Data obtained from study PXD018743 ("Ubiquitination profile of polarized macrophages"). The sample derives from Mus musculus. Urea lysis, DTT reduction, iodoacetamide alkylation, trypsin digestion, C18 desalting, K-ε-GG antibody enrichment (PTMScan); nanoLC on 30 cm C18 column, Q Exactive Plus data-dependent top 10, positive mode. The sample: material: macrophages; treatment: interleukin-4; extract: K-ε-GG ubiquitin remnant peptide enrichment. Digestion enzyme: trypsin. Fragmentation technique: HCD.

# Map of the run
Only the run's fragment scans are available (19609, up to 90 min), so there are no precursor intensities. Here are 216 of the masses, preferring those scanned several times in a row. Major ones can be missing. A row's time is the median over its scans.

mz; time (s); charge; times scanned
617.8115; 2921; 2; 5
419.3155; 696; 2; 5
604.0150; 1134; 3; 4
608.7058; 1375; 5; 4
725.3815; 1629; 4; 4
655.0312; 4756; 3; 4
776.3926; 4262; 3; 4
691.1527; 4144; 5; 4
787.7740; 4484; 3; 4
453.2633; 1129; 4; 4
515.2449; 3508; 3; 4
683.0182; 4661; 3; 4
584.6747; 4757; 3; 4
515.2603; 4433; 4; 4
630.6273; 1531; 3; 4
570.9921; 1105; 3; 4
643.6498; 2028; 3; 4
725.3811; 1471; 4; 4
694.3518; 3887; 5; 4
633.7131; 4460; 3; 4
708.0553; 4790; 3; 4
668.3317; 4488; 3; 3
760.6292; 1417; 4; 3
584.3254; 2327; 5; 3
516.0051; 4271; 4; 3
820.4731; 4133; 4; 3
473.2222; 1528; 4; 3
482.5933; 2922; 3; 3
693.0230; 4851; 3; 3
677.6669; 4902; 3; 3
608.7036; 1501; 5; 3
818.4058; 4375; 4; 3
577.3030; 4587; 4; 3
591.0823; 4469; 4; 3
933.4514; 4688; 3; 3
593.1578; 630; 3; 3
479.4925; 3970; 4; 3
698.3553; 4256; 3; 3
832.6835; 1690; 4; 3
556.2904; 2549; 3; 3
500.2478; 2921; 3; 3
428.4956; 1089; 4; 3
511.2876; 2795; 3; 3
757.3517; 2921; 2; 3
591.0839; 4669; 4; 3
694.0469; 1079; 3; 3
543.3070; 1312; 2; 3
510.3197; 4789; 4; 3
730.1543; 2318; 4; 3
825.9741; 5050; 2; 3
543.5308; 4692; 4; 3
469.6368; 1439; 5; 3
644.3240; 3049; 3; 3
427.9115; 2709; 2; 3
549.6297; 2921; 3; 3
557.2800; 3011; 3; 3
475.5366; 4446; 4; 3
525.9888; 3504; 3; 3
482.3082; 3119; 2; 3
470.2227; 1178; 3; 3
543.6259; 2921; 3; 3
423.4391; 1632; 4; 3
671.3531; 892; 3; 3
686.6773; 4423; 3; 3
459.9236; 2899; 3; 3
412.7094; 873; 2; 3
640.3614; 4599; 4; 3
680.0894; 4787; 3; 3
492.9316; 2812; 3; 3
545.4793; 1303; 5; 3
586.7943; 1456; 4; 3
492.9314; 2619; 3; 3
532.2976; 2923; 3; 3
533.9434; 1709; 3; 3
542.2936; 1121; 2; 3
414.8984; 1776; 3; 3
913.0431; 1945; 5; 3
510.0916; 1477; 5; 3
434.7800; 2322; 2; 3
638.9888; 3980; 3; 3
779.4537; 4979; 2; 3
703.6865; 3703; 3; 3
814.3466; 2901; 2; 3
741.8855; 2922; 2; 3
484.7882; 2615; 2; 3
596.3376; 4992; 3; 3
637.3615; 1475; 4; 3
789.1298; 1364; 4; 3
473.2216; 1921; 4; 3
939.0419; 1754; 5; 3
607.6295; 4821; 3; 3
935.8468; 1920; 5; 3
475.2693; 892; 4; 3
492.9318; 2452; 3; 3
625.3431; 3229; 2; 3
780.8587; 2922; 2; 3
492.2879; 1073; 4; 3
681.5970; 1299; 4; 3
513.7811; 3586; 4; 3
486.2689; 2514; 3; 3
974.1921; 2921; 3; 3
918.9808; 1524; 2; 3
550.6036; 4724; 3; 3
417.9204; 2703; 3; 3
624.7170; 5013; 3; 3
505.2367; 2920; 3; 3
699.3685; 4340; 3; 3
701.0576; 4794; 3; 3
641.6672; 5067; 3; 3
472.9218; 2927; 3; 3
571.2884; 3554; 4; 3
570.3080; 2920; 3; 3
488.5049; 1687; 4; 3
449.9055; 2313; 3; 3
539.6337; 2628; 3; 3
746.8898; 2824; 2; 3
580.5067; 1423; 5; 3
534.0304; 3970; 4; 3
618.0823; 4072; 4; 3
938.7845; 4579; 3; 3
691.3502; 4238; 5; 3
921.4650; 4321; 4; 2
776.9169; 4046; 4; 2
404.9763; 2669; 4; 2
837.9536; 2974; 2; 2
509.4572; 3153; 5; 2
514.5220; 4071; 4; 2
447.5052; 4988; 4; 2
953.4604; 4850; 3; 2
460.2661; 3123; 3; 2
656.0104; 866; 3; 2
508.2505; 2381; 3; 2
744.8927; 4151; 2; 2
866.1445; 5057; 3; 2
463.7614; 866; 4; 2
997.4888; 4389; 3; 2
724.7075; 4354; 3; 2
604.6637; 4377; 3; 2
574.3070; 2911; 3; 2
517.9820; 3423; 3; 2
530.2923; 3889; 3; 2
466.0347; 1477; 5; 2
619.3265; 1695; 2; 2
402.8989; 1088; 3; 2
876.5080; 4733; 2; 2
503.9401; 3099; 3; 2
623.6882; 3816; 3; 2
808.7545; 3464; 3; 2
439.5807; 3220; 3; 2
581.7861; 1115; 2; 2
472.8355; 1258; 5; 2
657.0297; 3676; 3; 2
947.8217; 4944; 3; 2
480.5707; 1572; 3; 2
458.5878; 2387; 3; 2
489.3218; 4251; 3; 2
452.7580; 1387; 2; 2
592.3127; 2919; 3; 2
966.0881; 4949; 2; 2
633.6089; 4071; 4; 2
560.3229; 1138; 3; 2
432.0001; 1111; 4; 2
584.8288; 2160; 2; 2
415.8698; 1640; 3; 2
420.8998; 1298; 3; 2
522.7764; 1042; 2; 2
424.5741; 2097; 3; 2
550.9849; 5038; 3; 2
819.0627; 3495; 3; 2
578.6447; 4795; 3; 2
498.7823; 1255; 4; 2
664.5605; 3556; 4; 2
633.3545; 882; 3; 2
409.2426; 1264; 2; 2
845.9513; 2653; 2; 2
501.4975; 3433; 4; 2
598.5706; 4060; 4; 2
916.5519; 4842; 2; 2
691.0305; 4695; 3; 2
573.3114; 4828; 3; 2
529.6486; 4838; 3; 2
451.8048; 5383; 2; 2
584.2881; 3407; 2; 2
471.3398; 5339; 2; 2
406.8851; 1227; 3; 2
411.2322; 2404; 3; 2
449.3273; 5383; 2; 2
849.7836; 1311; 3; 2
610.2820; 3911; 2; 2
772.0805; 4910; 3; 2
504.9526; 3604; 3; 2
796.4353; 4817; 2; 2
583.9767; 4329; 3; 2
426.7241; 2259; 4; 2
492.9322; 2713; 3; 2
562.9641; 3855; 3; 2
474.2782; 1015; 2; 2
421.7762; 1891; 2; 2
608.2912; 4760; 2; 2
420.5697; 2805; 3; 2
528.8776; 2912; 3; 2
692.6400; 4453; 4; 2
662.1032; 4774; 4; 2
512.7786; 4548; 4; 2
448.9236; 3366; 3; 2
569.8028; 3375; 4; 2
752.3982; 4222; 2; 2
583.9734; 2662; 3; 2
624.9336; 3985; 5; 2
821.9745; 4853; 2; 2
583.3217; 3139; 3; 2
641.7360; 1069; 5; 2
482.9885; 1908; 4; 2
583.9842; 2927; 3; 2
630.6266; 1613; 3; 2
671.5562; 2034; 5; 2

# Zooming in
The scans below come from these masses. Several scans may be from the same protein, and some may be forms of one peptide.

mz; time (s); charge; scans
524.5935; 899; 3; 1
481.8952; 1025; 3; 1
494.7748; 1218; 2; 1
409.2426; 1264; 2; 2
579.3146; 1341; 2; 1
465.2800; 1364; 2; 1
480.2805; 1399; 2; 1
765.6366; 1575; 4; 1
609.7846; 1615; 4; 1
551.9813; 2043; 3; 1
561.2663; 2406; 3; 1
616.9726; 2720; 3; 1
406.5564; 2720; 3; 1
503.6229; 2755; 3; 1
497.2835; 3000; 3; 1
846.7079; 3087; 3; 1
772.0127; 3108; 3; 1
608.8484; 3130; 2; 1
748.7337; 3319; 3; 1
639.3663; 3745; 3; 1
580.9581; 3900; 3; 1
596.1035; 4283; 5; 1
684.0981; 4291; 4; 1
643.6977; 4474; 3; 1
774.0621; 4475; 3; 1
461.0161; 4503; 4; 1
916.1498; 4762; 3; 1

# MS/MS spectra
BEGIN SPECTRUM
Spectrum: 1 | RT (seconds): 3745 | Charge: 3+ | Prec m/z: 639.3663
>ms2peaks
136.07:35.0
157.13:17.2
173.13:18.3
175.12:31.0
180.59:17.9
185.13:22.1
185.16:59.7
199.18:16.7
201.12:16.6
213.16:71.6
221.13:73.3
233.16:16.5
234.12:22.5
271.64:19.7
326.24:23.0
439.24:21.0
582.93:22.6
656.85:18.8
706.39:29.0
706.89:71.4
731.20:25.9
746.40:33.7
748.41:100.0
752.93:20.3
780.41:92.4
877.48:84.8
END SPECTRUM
Suggested sequence: LVLVTQAGGSLPALHFHR
Match confidence: 90%
Peaks accounted for: 157.13 = internal AL-CO | 173.13 = internal VT-CO | 175.12 = y_1 | 185.13 = internal AL | 185.16 = a_2 | 201.12 = internal VT | 213.16 = b_2 | 326.24 = b_3 | 439.24 = y_7++ | 746.40 = y_14++ | 780.41 = y_6 | 877.48 = y_7

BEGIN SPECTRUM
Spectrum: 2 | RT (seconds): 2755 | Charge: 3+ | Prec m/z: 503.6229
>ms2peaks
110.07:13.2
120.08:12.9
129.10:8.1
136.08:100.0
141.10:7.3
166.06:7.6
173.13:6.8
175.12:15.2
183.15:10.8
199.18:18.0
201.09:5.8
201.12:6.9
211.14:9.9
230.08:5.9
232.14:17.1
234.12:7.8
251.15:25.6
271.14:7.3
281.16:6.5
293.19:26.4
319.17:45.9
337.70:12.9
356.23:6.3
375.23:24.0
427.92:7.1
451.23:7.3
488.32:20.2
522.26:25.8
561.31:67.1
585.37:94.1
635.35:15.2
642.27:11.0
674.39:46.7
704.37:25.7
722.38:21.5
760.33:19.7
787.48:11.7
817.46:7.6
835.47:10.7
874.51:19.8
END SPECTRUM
Suggested sequence: LHAEAISLLK[+114.0429]SGR
Match confidence: 99%
Peaks accounted for: 110.07 = immonium H | 173.13 = internal IS-CO | 175.12 = y_1 | 201.09 = internal AE | 201.12 = internal IS | 232.14 = y_2 | 251.15 = b_2 | 281.16 = y_4++ | 319.17 = y_3 | 337.70 = y_5++ | 356.23 = internal LK[+114.0429] | 451.23 = b_4 | 522.26 = b_5 | 561.31 = y_4 | 635.35 = b_6 | 674.39 = y_5 | 704.37 = b_7-H2O | 722.38 = b_7 | 787.48 = y_6 | 817.46 = b_8-H2O | 835.47 = b_8 | 874.51 = y_7

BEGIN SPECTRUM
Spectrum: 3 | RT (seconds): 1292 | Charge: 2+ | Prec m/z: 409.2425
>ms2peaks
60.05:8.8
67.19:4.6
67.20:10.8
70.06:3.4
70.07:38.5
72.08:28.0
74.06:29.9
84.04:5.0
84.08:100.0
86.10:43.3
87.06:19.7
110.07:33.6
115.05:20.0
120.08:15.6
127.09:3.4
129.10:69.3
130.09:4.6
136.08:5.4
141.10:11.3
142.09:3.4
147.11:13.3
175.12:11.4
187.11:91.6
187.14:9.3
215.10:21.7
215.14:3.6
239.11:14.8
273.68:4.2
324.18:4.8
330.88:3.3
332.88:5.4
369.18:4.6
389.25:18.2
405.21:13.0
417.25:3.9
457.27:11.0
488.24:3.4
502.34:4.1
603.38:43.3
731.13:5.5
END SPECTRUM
Suggested sequence: VDTLTLR
Match confidence: 45%
Peaks accounted for: 72.08 = immonium V | 74.06 = immonium T | 86.10 = immonium L/I | 175.12 = y_1 | 187.11 = a_2 | 215.10 = b_2 | 389.25 = y_3 | 502.34 = y_4 | 603.38 = y_5

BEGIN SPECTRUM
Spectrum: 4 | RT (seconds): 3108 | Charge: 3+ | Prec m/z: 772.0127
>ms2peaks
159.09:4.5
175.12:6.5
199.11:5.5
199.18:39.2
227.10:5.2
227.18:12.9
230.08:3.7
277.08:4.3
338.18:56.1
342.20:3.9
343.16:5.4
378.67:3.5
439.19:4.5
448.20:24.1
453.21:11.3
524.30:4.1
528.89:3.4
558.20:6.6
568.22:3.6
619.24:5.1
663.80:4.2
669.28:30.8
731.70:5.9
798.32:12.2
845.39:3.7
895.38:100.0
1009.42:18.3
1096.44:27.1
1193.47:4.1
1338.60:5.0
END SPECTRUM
Suggested sequence: ILDNLM[+15.9949]EMK[+114.0429]SNPETDDYR
Match confidence: 85%
Lower-ranked matches: ILDNLMEM[+15.9949]K[+114.0429]SNPETDDYR - 15%
Positional isomers that this scan does not fully resolve.
Fragments explained for the first candidate: 175.12 = y_1 | 199.11 = internal PE-CO | 199.18 = a_2 | 227.10 = internal PE | 227.18 = b_2 | 230.08 = internal DN | 277.08 = internal M[+15.9949]E | 338.18 = y_2 | 342.20 = b_3 | 343.16 = internal LDN | 439.19 = y_7-H2O++ | 448.20 = y_7++ | 453.21 = y_3 | 558.20 = internal PETDD | 568.22 = y_4 | 669.28 = y_5 | 798.32 = y_6 | 845.39 = b_7 | 895.38 = y_7 | 1009.42 = y_8 | 1096.44 = y_9 | 1338.60 = y_10

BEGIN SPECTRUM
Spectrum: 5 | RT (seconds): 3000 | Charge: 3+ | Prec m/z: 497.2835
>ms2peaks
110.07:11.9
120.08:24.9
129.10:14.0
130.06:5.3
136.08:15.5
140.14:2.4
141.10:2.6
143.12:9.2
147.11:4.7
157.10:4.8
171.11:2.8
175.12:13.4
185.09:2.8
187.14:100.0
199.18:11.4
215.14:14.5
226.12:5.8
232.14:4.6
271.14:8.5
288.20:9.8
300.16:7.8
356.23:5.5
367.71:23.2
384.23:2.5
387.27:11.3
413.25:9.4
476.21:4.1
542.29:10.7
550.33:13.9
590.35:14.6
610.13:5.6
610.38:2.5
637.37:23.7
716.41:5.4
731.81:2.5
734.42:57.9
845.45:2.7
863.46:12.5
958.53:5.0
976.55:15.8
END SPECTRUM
Suggested sequence: TIGK[+114.0429]LEPSYVIR
Match confidence: 99%
Peaks accounted for: 136.08 = immonium Y | 143.12 = internal IG-CO | 157.10 = internal PS-CO | 171.11 = internal IG | 175.12 = y_1 | 185.09 = internal PS | 187.14 = a_2 | 215.14 = b_2 | 288.20 = y_2 | 300.16 = internal GK[+114.0429] | 356.23 = internal K[+114.0429]L | 367.71 = y_6++ | 387.27 = y_3 | 542.29 = internal GK[+114.0429]LE | 550.33 = y_4 | 637.37 = y_5 | 716.41 = y_6-H2O | 734.42 = y_6 | 845.45 = y_7-H2O | 863.46 = y_7 | 958.53 = y_8-H2O | 976.55 = y_8

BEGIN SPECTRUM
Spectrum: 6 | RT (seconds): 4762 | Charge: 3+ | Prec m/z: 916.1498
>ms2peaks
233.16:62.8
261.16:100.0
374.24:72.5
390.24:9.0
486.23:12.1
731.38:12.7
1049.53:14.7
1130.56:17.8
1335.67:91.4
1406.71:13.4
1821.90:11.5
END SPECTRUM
Suggested sequence: LFLIYYISAQQAPSEVDLEQYKK
Match confidence: 60%
Peaks accounted for: 233.16 = a_2 | 261.16 = b_2 | 374.24 = b_3 | 390.24 = internal LIY | 1130.56 = y_19++ | 1335.67 = y_11 | 1406.71 = y_12

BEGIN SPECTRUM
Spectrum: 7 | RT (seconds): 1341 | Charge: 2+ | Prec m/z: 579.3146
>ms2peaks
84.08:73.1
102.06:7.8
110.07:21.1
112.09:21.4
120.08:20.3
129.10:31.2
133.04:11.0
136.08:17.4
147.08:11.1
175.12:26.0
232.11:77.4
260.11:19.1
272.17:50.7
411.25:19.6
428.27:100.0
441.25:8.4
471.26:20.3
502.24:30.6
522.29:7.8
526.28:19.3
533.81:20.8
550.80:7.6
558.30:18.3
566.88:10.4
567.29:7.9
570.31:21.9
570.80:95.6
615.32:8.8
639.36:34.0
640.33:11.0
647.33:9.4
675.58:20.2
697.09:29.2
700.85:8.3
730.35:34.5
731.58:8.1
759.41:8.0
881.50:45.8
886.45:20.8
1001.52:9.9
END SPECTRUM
Suggested sequence: C[+57.0215]VK[+114.0429]LDRPR
Match confidence: 99%
Peaks accounted for: 112.09 = immonium R-NH3 | 133.04 = a_1 | 175.12 = y_1 | 232.11 = a_2 | 260.11 = b_2 | 272.17 = y_2 | 411.25 = y_3-NH3 | 428.27 = y_3 | 441.25 = y_6-NH3++ | 471.26 = internal K[+114.0429]LD | 502.24 = b_3 | 526.28 = y_4-NH3 | 570.31 = parent-H2O++ | 570.80 = parent-NH3++ | 615.32 = b_4 | 639.36 = y_5-NH3 | 730.35 = b_5 | 881.50 = y_6-NH3 | 886.45 = b_6

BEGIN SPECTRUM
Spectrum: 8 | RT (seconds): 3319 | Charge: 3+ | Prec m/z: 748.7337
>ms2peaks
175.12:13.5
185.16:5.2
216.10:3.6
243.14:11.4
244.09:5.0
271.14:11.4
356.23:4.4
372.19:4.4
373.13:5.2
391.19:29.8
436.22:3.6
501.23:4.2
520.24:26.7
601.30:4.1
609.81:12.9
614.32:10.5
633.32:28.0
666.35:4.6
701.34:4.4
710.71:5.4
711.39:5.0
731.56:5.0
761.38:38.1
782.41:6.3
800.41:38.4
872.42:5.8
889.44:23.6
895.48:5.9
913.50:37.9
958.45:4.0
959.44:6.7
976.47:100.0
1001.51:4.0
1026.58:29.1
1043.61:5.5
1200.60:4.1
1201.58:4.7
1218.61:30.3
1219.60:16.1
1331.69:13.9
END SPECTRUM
Suggested sequence: KNEELSVLLK[+114.0429]SQQLESER
Match confidence: 99%
Peaks accounted for: 175.12 = y_1 | 216.10 = internal SQ | 243.14 = b_2 | 244.09 = internal NE | 356.23 = internal LK[+114.0429] | 372.19 = b_3 | 373.13 = internal NEE | 391.19 = y_3 | 436.22 = y_7-H2O++ | 501.23 = b_4 | 520.24 = y_4 | 601.30 = y_9-NH3++ | 609.81 = y_9++ | 614.32 = b_5 | 633.32 = y_5 | 666.35 = y_10++ | 701.34 = b_6 | 761.38 = y_6 | 782.41 = b_7-H2O | 800.41 = b_7 | 872.42 = y_7-NH3 | 889.44 = y_7 | 895.48 = b_8-H2O | 913.50 = b_8 | 958.45 = y_8-H2O | 959.44 = y_8-NH3 | 976.47 = y_8 | 1001.51 = y_16++ | 1026.58 = b_9 | 1200.60 = y_9-H2O | 1201.58 = y_9-NH3 | 1218.61 = y_9 | 1331.69 = y_10

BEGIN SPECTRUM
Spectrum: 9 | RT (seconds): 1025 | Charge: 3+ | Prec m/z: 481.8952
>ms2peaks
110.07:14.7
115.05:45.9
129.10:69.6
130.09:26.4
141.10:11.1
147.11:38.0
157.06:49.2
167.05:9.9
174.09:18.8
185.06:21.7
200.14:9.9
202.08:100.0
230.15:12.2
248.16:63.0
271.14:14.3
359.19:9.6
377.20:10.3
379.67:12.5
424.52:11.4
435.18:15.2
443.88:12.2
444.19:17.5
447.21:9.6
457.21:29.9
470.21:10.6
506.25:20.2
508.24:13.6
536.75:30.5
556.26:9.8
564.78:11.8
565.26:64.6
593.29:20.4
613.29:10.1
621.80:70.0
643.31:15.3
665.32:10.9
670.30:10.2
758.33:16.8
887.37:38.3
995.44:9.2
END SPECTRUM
Suggested sequence: SNLK[+114.0429]EDHEETK
Match confidence: 99%
Peaks accounted for: 110.07 = immonium H | 129.10 = y_1-H2O | 130.09 = y_1-NH3 | 147.11 = y_1 | 174.09 = a_2 | 185.06 = b_2-NH3 | 202.08 = b_2 | 230.15 = y_2-H2O | 248.16 = y_2 | 359.19 = y_3-H2O | 377.20 = y_3 | 379.67 = y_6++ | 435.18 = y_7-H2O++ | 444.19 = y_7++ | 506.25 = y_4 | 556.26 = y_8-H2O++ | 565.26 = y_8++ | 613.29 = y_9-NH3++ | 621.80 = y_9++ | 643.31 = y_5 | 758.33 = y_6 | 887.37 = y_7

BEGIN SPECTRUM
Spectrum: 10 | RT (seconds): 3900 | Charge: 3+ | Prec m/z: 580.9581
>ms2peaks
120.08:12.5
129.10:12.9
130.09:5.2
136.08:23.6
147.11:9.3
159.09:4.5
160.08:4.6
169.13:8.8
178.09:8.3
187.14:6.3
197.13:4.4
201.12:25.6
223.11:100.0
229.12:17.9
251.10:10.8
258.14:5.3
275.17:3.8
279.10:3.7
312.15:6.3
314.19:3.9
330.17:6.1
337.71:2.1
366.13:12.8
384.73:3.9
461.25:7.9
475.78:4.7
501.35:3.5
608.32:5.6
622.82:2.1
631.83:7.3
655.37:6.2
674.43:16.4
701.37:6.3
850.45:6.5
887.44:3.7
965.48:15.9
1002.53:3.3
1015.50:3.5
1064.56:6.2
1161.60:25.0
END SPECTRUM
Suggested sequence: SYDLTPVDK[+114.0429]FWQK
Match confidence: 99%
Peaks accounted for: 120.08 = immonium F | 129.10 = y_1-H2O | 130.09 = y_1-NH3 | 136.08 = immonium Y | 147.11 = y_1 | 159.09 = immonium W | 169.13 = internal PV-CO | 197.13 = internal PV | 201.12 = internal DL-CO | 223.11 = a_2 | 229.12 = internal DL | 251.10 = b_2 | 258.14 = y_2-NH3 | 275.17 = y_2 | 279.10 = internal YD | 312.15 = internal PVD | 330.17 = internal DLT | 366.13 = b_3 | 461.25 = y_3 | 608.32 = y_4 | 622.82 = y_9-H2O++ | 631.83 = y_9++ | 701.37 = internal PVDK[+114.0429]F | 850.45 = y_5 | 887.44 = internal PVDK[+114.0429]FW | 965.48 = y_6 | 1064.56 = y_7 | 1161.60 = y_8

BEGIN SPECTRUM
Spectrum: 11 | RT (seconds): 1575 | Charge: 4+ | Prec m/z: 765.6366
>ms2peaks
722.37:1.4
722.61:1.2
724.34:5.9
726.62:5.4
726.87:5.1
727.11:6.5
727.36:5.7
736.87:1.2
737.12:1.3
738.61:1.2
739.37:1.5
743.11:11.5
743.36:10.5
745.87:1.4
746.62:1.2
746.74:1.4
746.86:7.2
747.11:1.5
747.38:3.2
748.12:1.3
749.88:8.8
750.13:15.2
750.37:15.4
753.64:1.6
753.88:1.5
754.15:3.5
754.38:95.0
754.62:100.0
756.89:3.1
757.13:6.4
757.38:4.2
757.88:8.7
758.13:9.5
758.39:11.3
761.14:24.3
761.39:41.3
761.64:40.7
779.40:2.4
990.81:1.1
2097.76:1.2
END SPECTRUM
Suggested sequence: no reliable match

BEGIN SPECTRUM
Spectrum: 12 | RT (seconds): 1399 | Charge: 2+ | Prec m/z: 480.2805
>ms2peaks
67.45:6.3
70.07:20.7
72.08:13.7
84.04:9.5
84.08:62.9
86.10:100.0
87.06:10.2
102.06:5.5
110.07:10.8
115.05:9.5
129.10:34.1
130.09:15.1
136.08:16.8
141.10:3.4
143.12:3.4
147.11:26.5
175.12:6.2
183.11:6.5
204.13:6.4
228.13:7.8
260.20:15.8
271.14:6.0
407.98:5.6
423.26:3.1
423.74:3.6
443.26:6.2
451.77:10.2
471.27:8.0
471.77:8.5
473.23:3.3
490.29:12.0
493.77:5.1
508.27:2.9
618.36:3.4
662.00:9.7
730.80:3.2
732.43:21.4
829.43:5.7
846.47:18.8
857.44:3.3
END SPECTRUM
Suggested sequence: LNK[+114.0429]TELK
Match confidence: 90%
Peaks accounted for: 84.04 = immonium E-H2O | 84.08 = immonium K-NH3 | 86.10 = immonium L/I | 87.06 = immonium N | 102.06 = immonium E | 129.10 = y_1-H2O | 130.09 = y_1-NH3 | 147.11 = y_1 | 228.13 = b_2 | 260.20 = y_2 | 423.74 = y_6++ | 471.27 = parent-H2O++ | 471.77 = parent-NH3++ | 473.23 = internal K[+114.0429]TE | 490.29 = y_4 | 732.43 = y_5 | 829.43 = y_6-NH3 | 846.47 = y_6

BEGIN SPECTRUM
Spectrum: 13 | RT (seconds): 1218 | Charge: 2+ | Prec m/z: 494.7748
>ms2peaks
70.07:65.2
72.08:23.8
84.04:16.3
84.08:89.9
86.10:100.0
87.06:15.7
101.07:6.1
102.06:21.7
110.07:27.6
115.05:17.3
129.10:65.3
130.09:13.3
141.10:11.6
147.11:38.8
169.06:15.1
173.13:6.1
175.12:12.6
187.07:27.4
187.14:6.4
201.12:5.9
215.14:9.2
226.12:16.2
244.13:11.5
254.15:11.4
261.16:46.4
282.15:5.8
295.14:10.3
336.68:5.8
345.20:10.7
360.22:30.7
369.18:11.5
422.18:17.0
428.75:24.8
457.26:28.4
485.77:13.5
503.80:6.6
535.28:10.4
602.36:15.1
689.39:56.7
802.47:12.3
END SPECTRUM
Suggested sequence: EGLSK[+114.0429]VNK
Match confidence: 99%
Peaks accounted for: 72.08 = immonium V | 84.04 = immonium E-H2O | 84.08 = immonium K-NH3 | 86.10 = immonium L/I | 87.06 = immonium N | 102.06 = a_1 | 129.10 = y_1-H2O | 130.09 = y_1-NH3 | 147.11 = y_1 | 169.06 = b_2-H2O | 173.13 = internal LS-CO | 187.07 = b_2 | 201.12 = internal LS | 244.13 = y_2-NH3 | 261.16 = y_2 | 282.15 = b_3-H2O | 345.20 = y_5++ | 360.22 = y_3 | 369.18 = b_4-H2O | 485.77 = parent-H2O++ | 602.36 = y_4 | 689.39 = y_5 | 802.47 = y_6

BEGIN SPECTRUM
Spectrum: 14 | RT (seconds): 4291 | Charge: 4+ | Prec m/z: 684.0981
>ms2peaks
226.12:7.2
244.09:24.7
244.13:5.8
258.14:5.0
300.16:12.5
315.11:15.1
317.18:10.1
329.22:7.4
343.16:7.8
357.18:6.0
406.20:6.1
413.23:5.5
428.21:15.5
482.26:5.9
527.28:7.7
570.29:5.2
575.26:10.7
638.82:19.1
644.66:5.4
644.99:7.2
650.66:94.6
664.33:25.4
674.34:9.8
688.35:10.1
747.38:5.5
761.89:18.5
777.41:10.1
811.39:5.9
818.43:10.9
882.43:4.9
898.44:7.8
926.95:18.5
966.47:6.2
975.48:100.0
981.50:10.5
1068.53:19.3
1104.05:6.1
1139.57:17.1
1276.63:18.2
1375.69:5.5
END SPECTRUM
Suggested sequence: ALDQVSGIPGC[+57.0215]IFVHASGFIGGHHTR
Match confidence: 99%
Peaks accounted for: 226.12 = internal VSG-H2O | 244.09 = internal DQ | 244.13 = internal VSG | 258.14 = internal SGI | 300.16 = b_3 | 315.11 = internal PGC[+57.0215] | 343.16 = internal DQV | 357.18 = internal LDQ | 413.23 = y_3 | 428.21 = b_4 | 527.28 = b_5 | 570.29 = y_11++ | 575.26 = internal PGC[+57.0215]IF | 638.82 = y_12++ | 650.66 = y_18+++ | 664.33 = y_6 | 674.34 = internal PGC[+57.0215]IFV | 688.35 = y_13++ | 761.89 = y_14++ | 777.41 = y_7 | 818.43 = y_15++ | 898.44 = y_16++ | 926.95 = y_17++ | 966.47 = y_18-H2O++ | 975.48 = y_18++ | 981.50 = y_9 | 1068.53 = y_10 | 1104.05 = y_21++ | 1139.57 = y_11 | 1276.63 = y_12 | 1375.69 = y_13

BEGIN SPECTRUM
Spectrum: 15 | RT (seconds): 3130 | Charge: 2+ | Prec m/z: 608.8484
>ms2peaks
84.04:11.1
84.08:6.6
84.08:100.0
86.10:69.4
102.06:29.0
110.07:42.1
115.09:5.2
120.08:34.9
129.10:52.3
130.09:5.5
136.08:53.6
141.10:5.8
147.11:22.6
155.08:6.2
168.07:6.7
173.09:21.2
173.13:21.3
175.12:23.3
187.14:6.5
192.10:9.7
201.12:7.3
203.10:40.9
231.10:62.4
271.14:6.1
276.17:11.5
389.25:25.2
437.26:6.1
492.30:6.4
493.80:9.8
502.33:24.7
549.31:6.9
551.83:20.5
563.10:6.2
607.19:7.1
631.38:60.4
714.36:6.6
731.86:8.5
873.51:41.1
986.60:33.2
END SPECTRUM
Suggested sequence: TELK[+114.0429]ELLTR
Match confidence: 99%
Peaks accounted for: 84.04 = immonium E-H2O | 86.10 = immonium L/I | 102.06 = immonium E | 175.12 = y_1 | 203.10 = a_2 | 231.10 = b_2 | 276.17 = y_2 | 389.25 = y_3 | 437.26 = y_6++ | 493.80 = y_7++ | 502.33 = y_4 | 549.31 = y_8-H2O++ | 631.38 = y_5 | 873.51 = y_6 | 986.60 = y_7

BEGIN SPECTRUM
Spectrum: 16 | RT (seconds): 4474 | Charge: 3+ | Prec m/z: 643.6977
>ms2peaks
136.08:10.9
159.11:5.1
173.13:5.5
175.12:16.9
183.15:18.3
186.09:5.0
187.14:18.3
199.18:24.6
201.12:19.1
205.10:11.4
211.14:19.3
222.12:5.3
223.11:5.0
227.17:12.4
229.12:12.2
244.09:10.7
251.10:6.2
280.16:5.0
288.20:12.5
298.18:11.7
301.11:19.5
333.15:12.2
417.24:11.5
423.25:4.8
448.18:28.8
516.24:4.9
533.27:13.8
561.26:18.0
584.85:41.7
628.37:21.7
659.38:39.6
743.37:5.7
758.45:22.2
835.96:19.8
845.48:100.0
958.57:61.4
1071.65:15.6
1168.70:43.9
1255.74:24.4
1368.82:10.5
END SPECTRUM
Suggested sequence: FGQDIISPLLSVK[+114.0429]ELR
Match confidence: 99%
Peaks accounted for: 173.13 = internal IS-CO | 175.12 = y_1 | 183.15 = internal PL-CO | 186.09 = internal GQ | 199.18 = internal II-CO | 201.12 = internal IS | 205.10 = b_2 | 211.14 = internal PL | 227.17 = internal II | 229.12 = internal DI | 244.09 = internal QD | 280.16 = internal ISP-H2O | 288.20 = y_2 | 298.18 = internal ISP | 301.11 = internal GQD | 333.15 = b_3 | 417.24 = y_3 | 423.25 = y_6++ | 448.18 = b_4 | 533.27 = a_5 | 561.26 = b_5 | 584.85 = y_9++ | 628.37 = y_10++ | 659.38 = y_4 | 743.37 = b_7-H2O | 758.45 = y_5 | 845.48 = y_6 | 958.57 = y_7 | 1071.65 = y_8 | 1168.70 = y_9 | 1255.74 = y_10 | 1368.82 = y_11

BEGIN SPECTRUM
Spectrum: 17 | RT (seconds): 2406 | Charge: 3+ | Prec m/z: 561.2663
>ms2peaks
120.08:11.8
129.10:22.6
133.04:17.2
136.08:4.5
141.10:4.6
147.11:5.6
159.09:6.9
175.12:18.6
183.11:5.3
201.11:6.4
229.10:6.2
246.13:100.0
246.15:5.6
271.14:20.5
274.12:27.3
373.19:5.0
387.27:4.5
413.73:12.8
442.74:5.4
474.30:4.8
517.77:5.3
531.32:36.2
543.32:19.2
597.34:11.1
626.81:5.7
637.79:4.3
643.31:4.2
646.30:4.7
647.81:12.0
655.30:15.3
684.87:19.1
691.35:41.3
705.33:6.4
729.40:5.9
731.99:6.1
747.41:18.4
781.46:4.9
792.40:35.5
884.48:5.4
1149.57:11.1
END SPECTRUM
Suggested sequence: C[+57.0215]IVC[+57.0215]DK[+114.0429]TC[+57.0215]GSVLR
Match confidence: 99%
Peaks accounted for: 133.04 = a_1 | 175.12 = y_1 | 246.13 = a_2 | 274.12 = b_2 | 373.19 = b_3 | 387.27 = y_3 | 474.30 = y_4 | 517.77 = y_8++ | 531.32 = y_5 | 646.30 = y_10-H2O++ | 655.30 = y_10++ | 691.35 = y_6 | 792.40 = y_7 | 1149.57 = y_9

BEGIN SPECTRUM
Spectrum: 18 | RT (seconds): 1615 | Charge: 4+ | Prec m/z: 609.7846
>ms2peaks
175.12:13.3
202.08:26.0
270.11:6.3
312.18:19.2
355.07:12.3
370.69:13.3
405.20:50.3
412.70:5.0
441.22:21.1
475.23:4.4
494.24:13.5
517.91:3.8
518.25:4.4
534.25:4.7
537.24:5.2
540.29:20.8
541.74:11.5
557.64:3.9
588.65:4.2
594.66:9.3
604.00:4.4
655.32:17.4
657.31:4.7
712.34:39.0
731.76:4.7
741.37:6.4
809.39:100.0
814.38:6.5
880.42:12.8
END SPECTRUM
Suggested sequence: SNLKEDHEETK[+114.0429]MAPGDVEHR
Match confidence: 85%
Lower-ranked matches: SNLK[+114.0429]EDHEETKMAPGDVEHR - 15%
Positional isomers that this scan does not fully resolve.
Fragments explained for the first candidate: 175.12 = y_1 | 202.08 = b_2 | 270.11 = internal PGD | 312.18 = y_2 | 405.20 = y_7++ | 412.70 = b_7++ | 441.22 = y_3 | 475.23 = internal TK[+114.0429]M | 540.29 = y_4 | 541.74 = b_9++ | 655.32 = y_5 | 712.34 = y_6 | 809.39 = y_7 | 814.38 = b_13++ | 880.42 = y_8

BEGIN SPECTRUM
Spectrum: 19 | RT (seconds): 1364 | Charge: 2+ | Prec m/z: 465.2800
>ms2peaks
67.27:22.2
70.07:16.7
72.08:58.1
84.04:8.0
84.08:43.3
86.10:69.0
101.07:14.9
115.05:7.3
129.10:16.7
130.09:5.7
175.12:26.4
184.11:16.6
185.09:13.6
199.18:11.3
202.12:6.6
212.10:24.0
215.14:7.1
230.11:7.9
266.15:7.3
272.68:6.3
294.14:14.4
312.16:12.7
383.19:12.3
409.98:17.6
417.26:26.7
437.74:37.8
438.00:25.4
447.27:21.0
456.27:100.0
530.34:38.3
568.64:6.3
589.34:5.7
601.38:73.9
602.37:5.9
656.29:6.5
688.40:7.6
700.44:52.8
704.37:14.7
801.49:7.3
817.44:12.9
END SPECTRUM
Suggested sequence: QTVALK[+114.0429]R
Match confidence: 99%
Peaks accounted for: 72.08 = immonium V | 84.04 = immonium Q-NH3 | 86.10 = immonium L/I | 101.07 = a_1 | 175.12 = y_1 | 202.12 = a_2 | 212.10 = b_2-H2O | 230.11 = b_2 | 312.16 = b_3-NH3 | 383.19 = b_4-NH3 | 417.26 = y_2 | 456.27 = parent-H2O++ | 530.34 = y_3 | 601.38 = y_4 | 700.44 = y_5 | 801.49 = y_6

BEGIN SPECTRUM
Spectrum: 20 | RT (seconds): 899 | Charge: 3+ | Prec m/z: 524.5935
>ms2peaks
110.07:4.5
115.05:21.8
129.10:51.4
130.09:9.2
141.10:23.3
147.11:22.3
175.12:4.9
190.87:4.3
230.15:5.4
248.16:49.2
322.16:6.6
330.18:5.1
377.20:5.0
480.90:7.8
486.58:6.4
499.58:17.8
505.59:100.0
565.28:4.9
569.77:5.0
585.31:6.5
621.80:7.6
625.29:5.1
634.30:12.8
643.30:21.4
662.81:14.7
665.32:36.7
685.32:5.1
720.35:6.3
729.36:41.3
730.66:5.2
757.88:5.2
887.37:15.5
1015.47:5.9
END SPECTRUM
Against scan 9, this peptide measures about 128.09 Da heavier. Shared peaks include that scan's y_1, y_2, y_3, y_5 and y_7. Shifted by that mass: scan 9's b_2 to 330.18.
Suggested sequence: K[+114.0429]SNLKEDHEETK
Match confidence: 99%
Peaks accounted for: 110.07 = immonium H | 129.10 = y_1-H2O | 130.09 = y_1-NH3 | 147.11 = y_1 | 230.15 = y_2-H2O | 248.16 = y_2 | 322.16 = y_5++ | 330.18 = b_2 | 377.20 = y_3 | 621.80 = y_10++ | 625.29 = y_5-H2O | 643.30 = y_5 | 662.81 = b_10++ | 665.32 = y_11++ | 887.37 = y_7 | 1015.47 = y_8

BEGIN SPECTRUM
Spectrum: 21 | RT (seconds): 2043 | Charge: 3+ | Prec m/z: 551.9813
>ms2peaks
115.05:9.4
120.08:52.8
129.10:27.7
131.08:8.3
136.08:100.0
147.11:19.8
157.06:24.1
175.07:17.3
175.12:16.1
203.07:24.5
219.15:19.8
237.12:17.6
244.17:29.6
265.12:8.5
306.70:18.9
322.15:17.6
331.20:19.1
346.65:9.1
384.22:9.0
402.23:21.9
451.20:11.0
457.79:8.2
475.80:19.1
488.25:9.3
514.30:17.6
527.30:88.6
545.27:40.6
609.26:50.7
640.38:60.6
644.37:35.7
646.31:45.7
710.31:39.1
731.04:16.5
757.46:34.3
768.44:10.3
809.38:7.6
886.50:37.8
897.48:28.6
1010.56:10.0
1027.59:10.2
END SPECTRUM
Suggested sequence: IRQEIQELK[+114.0429]ASPK
Match confidence: 99%
Peaks accounted for: 129.10 = y_1-H2O | 147.11 = y_1 | 244.17 = y_2 | 331.20 = y_3 | 384.22 = y_4-H2O | 402.23 = y_4 | 514.30 = internal LK[+114.0429]AS | 527.30 = b_4 | 640.38 = b_5 | 644.37 = y_5 | 757.46 = y_6 | 768.44 = b_6 | 886.50 = y_7 | 897.48 = b_7 | 1010.56 = b_8

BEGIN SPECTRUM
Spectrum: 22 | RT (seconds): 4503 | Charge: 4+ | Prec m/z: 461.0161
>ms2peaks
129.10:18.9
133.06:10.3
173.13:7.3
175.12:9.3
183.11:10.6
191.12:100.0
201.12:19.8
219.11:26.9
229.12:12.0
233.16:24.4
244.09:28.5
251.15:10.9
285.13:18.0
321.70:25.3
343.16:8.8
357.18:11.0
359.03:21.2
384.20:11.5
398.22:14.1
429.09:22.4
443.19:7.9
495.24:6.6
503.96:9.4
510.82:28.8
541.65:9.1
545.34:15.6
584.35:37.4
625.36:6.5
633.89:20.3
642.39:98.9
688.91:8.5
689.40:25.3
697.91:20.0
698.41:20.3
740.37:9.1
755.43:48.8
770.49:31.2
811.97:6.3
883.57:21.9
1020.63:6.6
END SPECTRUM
Suggested sequence: AFLDQVFHLKPGLSLR
Match confidence: 99%
Peaks accounted for: 173.13 = internal LS-CO | 175.12 = y_1 | 183.11 = internal LS-H2O | 191.12 = a_2 | 201.12 = internal LS | 219.11 = b_2 | 229.12 = internal LD | 244.09 = internal DQ | 251.15 = internal HL | 285.13 = internal FH | 321.70 = y_6++ | 343.16 = internal DQV | 357.18 = internal LDQ | 384.20 = internal VFH | 398.22 = internal FHL | 503.96 = y_13+++ | 510.82 = y_9++ | 541.65 = y_14+++ | 545.34 = y_5 | 584.35 = y_10++ | 625.36 = y_6-NH3 | 633.89 = y_11++ | 642.39 = y_6 | 688.91 = y_12-H2O++ | 689.40 = y_12-NH3++ | 697.91 = y_12++ | 698.41 = y_12++ 13C | 755.43 = y_13++ | 770.49 = y_7 | 811.97 = y_14++ | 883.57 = y_8 | 1020.63 = y_9

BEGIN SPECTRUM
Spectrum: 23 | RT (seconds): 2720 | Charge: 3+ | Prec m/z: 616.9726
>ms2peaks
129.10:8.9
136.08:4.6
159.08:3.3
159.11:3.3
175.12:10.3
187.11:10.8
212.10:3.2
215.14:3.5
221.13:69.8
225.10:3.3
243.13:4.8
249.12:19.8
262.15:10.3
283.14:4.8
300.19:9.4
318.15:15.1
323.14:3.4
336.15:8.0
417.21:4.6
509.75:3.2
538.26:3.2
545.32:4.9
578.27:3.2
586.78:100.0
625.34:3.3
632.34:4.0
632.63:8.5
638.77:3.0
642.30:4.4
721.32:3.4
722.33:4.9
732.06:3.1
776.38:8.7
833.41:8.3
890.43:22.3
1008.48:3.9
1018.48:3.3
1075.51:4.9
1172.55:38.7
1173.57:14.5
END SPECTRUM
Suggested sequence: TFSVLEPGGAGGC[+57.0215]AQK[+114.0429]R
Match confidence: 99%
Peaks accounted for: 159.11 = internal SV-CO | 175.12 = y_1 | 187.11 = internal SV | 212.10 = internal PGG | 215.14 = internal LE-CO | 221.13 = a_2 | 243.13 = internal LE | 249.12 = b_2 | 283.14 = internal PGGA | 300.19 = internal SVL | 318.15 = b_3-H2O | 336.15 = b_3 | 509.75 = y_9++ | 538.26 = y_10++ | 545.32 = y_3 | 578.27 = y_11-NH3++ | 586.78 = y_11++ | 642.30 = y_12-H2O++ | 776.38 = y_5 | 833.41 = y_6 | 890.43 = y_7 | 1018.48 = y_9 | 1075.51 = y_10 | 1172.55 = y_11

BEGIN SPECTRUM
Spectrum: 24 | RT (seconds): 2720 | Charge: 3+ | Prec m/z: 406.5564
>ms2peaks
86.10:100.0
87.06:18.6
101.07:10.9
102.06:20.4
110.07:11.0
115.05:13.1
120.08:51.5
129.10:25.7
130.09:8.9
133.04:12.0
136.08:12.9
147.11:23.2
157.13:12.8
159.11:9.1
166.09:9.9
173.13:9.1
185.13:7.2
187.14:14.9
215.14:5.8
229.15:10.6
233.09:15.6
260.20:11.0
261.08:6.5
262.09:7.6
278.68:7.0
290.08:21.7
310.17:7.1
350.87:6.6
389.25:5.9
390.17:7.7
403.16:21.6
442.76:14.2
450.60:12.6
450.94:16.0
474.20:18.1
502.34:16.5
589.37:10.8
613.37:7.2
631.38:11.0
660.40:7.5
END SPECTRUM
Suggested sequence: C[+57.0215]EIALEK[+114.0429]LK
Match confidence: 99%
Peaks accounted for: 86.10 = immonium L/I | 102.06 = immonium E | 129.10 = y_1-H2O | 130.09 = y_1-NH3 | 133.04 = a_1 | 147.11 = y_1 | 157.13 = internal IA-CO | 185.13 = internal IA | 260.20 = y_2 | 262.09 = a_2 | 290.08 = b_2 | 403.16 = b_3 | 474.20 = b_4 | 502.34 = y_3 | 613.37 = y_4-H2O | 631.38 = y_4

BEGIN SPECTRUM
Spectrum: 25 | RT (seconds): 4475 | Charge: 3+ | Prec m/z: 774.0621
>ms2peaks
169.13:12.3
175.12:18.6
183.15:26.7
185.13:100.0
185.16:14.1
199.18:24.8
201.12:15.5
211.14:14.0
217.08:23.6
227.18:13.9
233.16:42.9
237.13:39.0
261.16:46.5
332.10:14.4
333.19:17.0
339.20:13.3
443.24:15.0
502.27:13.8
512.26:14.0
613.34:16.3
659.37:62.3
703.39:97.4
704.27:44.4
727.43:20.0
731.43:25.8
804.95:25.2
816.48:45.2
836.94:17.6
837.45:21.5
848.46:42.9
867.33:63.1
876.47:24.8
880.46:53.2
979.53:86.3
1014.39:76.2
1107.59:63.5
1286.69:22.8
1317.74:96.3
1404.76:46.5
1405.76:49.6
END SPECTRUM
Suggested sequence: ALTDAGC[+57.0215]NLSPLQYIK[+114.0429]QWK
Match confidence: 90%
Peaks accounted for: 183.15 = internal PL-CO | 185.13 = b_2 | 201.12 = internal LS | 211.14 = internal PL | 217.08 = internal TD | 332.10 = internal GC[+57.0215]N | 333.19 = y_2 | 339.20 = internal PLQ | 443.24 = y_3-H2O | 502.27 = internal PLQY | 659.37 = y_9++ | 703.39 = y_4 | 816.48 = y_5 | 979.53 = y_6 | 1107.59 = y_7 | 1317.74 = y_9 | 1404.76 = y_10 | 1405.76 = y_10 13C

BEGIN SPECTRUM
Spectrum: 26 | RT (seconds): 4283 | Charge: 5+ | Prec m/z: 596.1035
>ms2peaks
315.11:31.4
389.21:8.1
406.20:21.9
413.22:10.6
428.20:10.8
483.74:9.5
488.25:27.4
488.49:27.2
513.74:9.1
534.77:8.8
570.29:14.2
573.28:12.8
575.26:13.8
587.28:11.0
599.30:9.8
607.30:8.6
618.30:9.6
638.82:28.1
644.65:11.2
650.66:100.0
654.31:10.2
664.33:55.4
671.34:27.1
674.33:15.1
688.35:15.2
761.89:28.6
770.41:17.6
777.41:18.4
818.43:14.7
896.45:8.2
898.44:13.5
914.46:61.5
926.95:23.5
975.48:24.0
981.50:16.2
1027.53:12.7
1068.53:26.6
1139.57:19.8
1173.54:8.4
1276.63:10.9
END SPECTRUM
Against scan 14, the neutral mass is about 243.12 Da heavier. Shared peaks include that scan's y_12++, y_13++, y_14++, y_15++, y_16++, y_17++, y_18++ and y_18+++. Shifted by that mass: that scan's b_4 to 671.34 (b_6 here), b_5 to 770.41 (b_7 here).
Suggested sequence: DKALDQVSGIPGC[+57.0215]IFVHASGFIGGHHTR
Match confidence: 99%
Peaks accounted for: 315.11 = internal PGC[+57.0215] | 389.21 = y_7++ | 413.22 = y_3 | 428.20 = internal IPGC[+57.0215] | 534.77 = y_10++ | 570.29 = y_11++ | 575.26 = internal PGC[+57.0215]IF | 599.30 = y_16+++ | 607.30 = y_5 | 618.30 = y_17+++ | 638.82 = y_12++ | 650.66 = y_18+++ | 654.31 = b_6-NH3 | 664.33 = y_6 | 671.34 = b_6 | 674.33 = internal PGC[+57.0215]IFV | 688.35 = y_13++ | 761.89 = y_14++ | 770.41 = b_7 | 777.41 = y_7 | 818.43 = y_15++ | 896.45 = b_9-H2O | 898.44 = y_16++ | 914.46 = b_9 | 926.95 = y_17++ | 975.48 = y_18++ | 981.50 = y_9 | 1027.53 = b_10 | 1068.53 = y_10 | 1139.57 = y_11 | 1276.63 = y_12

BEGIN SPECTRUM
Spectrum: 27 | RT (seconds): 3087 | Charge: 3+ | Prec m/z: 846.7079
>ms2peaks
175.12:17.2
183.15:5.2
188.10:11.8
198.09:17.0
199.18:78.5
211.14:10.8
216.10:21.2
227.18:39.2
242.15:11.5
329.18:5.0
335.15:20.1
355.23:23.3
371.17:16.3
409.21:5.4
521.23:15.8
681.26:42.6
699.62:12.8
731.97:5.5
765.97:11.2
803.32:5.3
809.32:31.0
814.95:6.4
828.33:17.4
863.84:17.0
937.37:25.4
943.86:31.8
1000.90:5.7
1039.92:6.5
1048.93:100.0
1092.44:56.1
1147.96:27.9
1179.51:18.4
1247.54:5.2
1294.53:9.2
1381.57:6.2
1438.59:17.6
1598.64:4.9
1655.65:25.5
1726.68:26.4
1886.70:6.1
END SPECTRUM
Suggested sequence: LLQSPLC[+57.0215]AGC[+57.0215]GSDK[+114.0429]QQC[+57.0215]WC[+57.0215]R
Match confidence: 99%
Peaks accounted for: 175.12 = y_1 | 183.15 = internal PL-CO | 188.10 = internal QS-CO | 198.09 = internal QS-H2O | 199.18 = a_2 | 211.14 = internal PL | 216.10 = internal QS | 227.18 = b_2 | 242.15 = internal LQ | 329.18 = internal LQS | 335.15 = y_2 | 355.23 = b_3 | 371.17 = internal PLC[+57.0215] | 521.23 = y_3 | 681.26 = y_4 | 809.32 = y_5 | 828.33 = y_12++ | 863.84 = y_13++ | 937.37 = y_6 | 943.86 = y_14++ | 1039.92 = y_16-H2O++ | 1048.93 = y_16++ | 1092.44 = y_17++ | 1147.96 = y_18-NH3++ | 1179.51 = y_7 | 1294.53 = y_8 | 1381.57 = y_9 | 1438.59 = y_10 | 1598.64 = y_11 | 1655.65 = y_12 | 1726.68 = y_13 | 1886.70 = y_14

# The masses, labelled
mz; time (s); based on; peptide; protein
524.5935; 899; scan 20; K[+114.0429]SNLKEDHEETK; Slc20a1
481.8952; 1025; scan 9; SNLK[+114.0429]EDHEETK; Slc20a1
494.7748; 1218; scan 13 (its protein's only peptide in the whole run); EGLSK[+114.0429]VNK; Gpr108 (rests on one peptide)
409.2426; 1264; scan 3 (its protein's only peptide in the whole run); VDTLTLR (only a guess); Card10, if the peptide is right (rests on one peptide)
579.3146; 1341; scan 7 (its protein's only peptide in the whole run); C[+57.0215]VK[+114.0429]LDRPR; Prkar1a (or a close relative) (rests on one peptide)
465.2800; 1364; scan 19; QTVALK[+114.0429]R; Scfd1
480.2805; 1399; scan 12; LNK[+114.0429]TELK; S100a4
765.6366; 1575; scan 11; not assigned; -
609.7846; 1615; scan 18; SNLKEDHEETK[+114.0429]MAPGDVEHR (site uncertain); Slc20a1
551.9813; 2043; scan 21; IRQEIQELK[+114.0429]ASPK; Vps11
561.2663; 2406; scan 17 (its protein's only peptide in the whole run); C[+57.0215]IVC[+57.0215]DK[+114.0429]TC[+57.0215]GSVLR; Dgkd (rests on one peptide)
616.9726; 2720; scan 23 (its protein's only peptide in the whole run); TFSVLEPGGAGGC[+57.0215]AQK[+114.0429]R; Nagpa (rests on one peptide)
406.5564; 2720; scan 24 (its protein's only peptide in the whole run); C[+57.0215]EIALEK[+114.0429]LK; Med15 (rests on one peptide)
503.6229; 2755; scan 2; LHAEAISLLK[+114.0429]SGR; Vps11
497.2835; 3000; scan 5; TIGK[+114.0429]LEPSYVIR; Vps11
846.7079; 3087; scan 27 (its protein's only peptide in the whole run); LLQSPLC[+57.0215]AGC[+57.0215]GSDK[+114.0429]QQC[+57.0215]WC[+57.0215]R; Anapc2 (rests on one peptide)
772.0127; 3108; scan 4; ILDNLM[+15.9949]EMK[+114.0429]SNPETDDYR (site uncertain); Scfd1
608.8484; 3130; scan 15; TELK[+114.0429]ELLTR; S100a4
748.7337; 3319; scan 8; KNEELSVLLK[+114.0429]SQQLESER; Cip2a
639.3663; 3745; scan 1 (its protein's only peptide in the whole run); LVLVTQAGGSLPALHFHR; Tbc1d17 (rests on one peptide)
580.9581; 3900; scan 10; SYDLTPVDK[+114.0429]FWQK; Scfd1
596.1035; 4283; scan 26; DKALDQVSGIPGC[+57.0215]IFVHASGFIGGHHTR; Myg1
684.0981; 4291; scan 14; ALDQVSGIPGC[+57.0215]IFVHASGFIGGHHTR; Myg1
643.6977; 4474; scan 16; FGQDIISPLLSVK[+114.0429]ELR; Scfd1
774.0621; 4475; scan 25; ALTDAGC[+57.0215]NLSPLQYIK[+114.0429]QWK; Scfd1
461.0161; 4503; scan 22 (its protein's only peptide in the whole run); AFLDQVFHLKPGLSLR; C9orf72 (rests on one peptide)
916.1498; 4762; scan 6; LFLIYYISAQQAPSEVDLEQYKK (uncertain); Scfd1, if the peptide is right

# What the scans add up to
- Scans 2, 5 and 21: 3 peptides of Vacuolar protein sorting-associated protein 11 homolog (Vps11, Q91W86). These scans cover residues 414-425, 646-658 and 803-815 of its 941 residues.
- Scans 4, 10, 16, 19 and 25: 5 peptides of Sec1 family domain-containing protein 1 (Scfd1, Q8BRF7). These scans cover residues 16-22, 48-63, 313-325, 476-494 and 547-564 of its 639 residues. Scan 6 may belong here too.
- Scans 9, 18 and 20: 3 peptides of Sodium-dependent phosphate transporter 1 (Slc20a1, Q61609). These scans cover residues 279-299 of its 681 residues.
- Scans 12 and 15: 2 peptides of Protein S100-A4 (S100a4, P07091). These scans cover residues 29-40 of its 101 residues.
- Scans 14 and 26: 2 peptides of MYG1 exonuclease (Myg1, Q9JK81). These scans cover residues 327-354 of its 380 residues.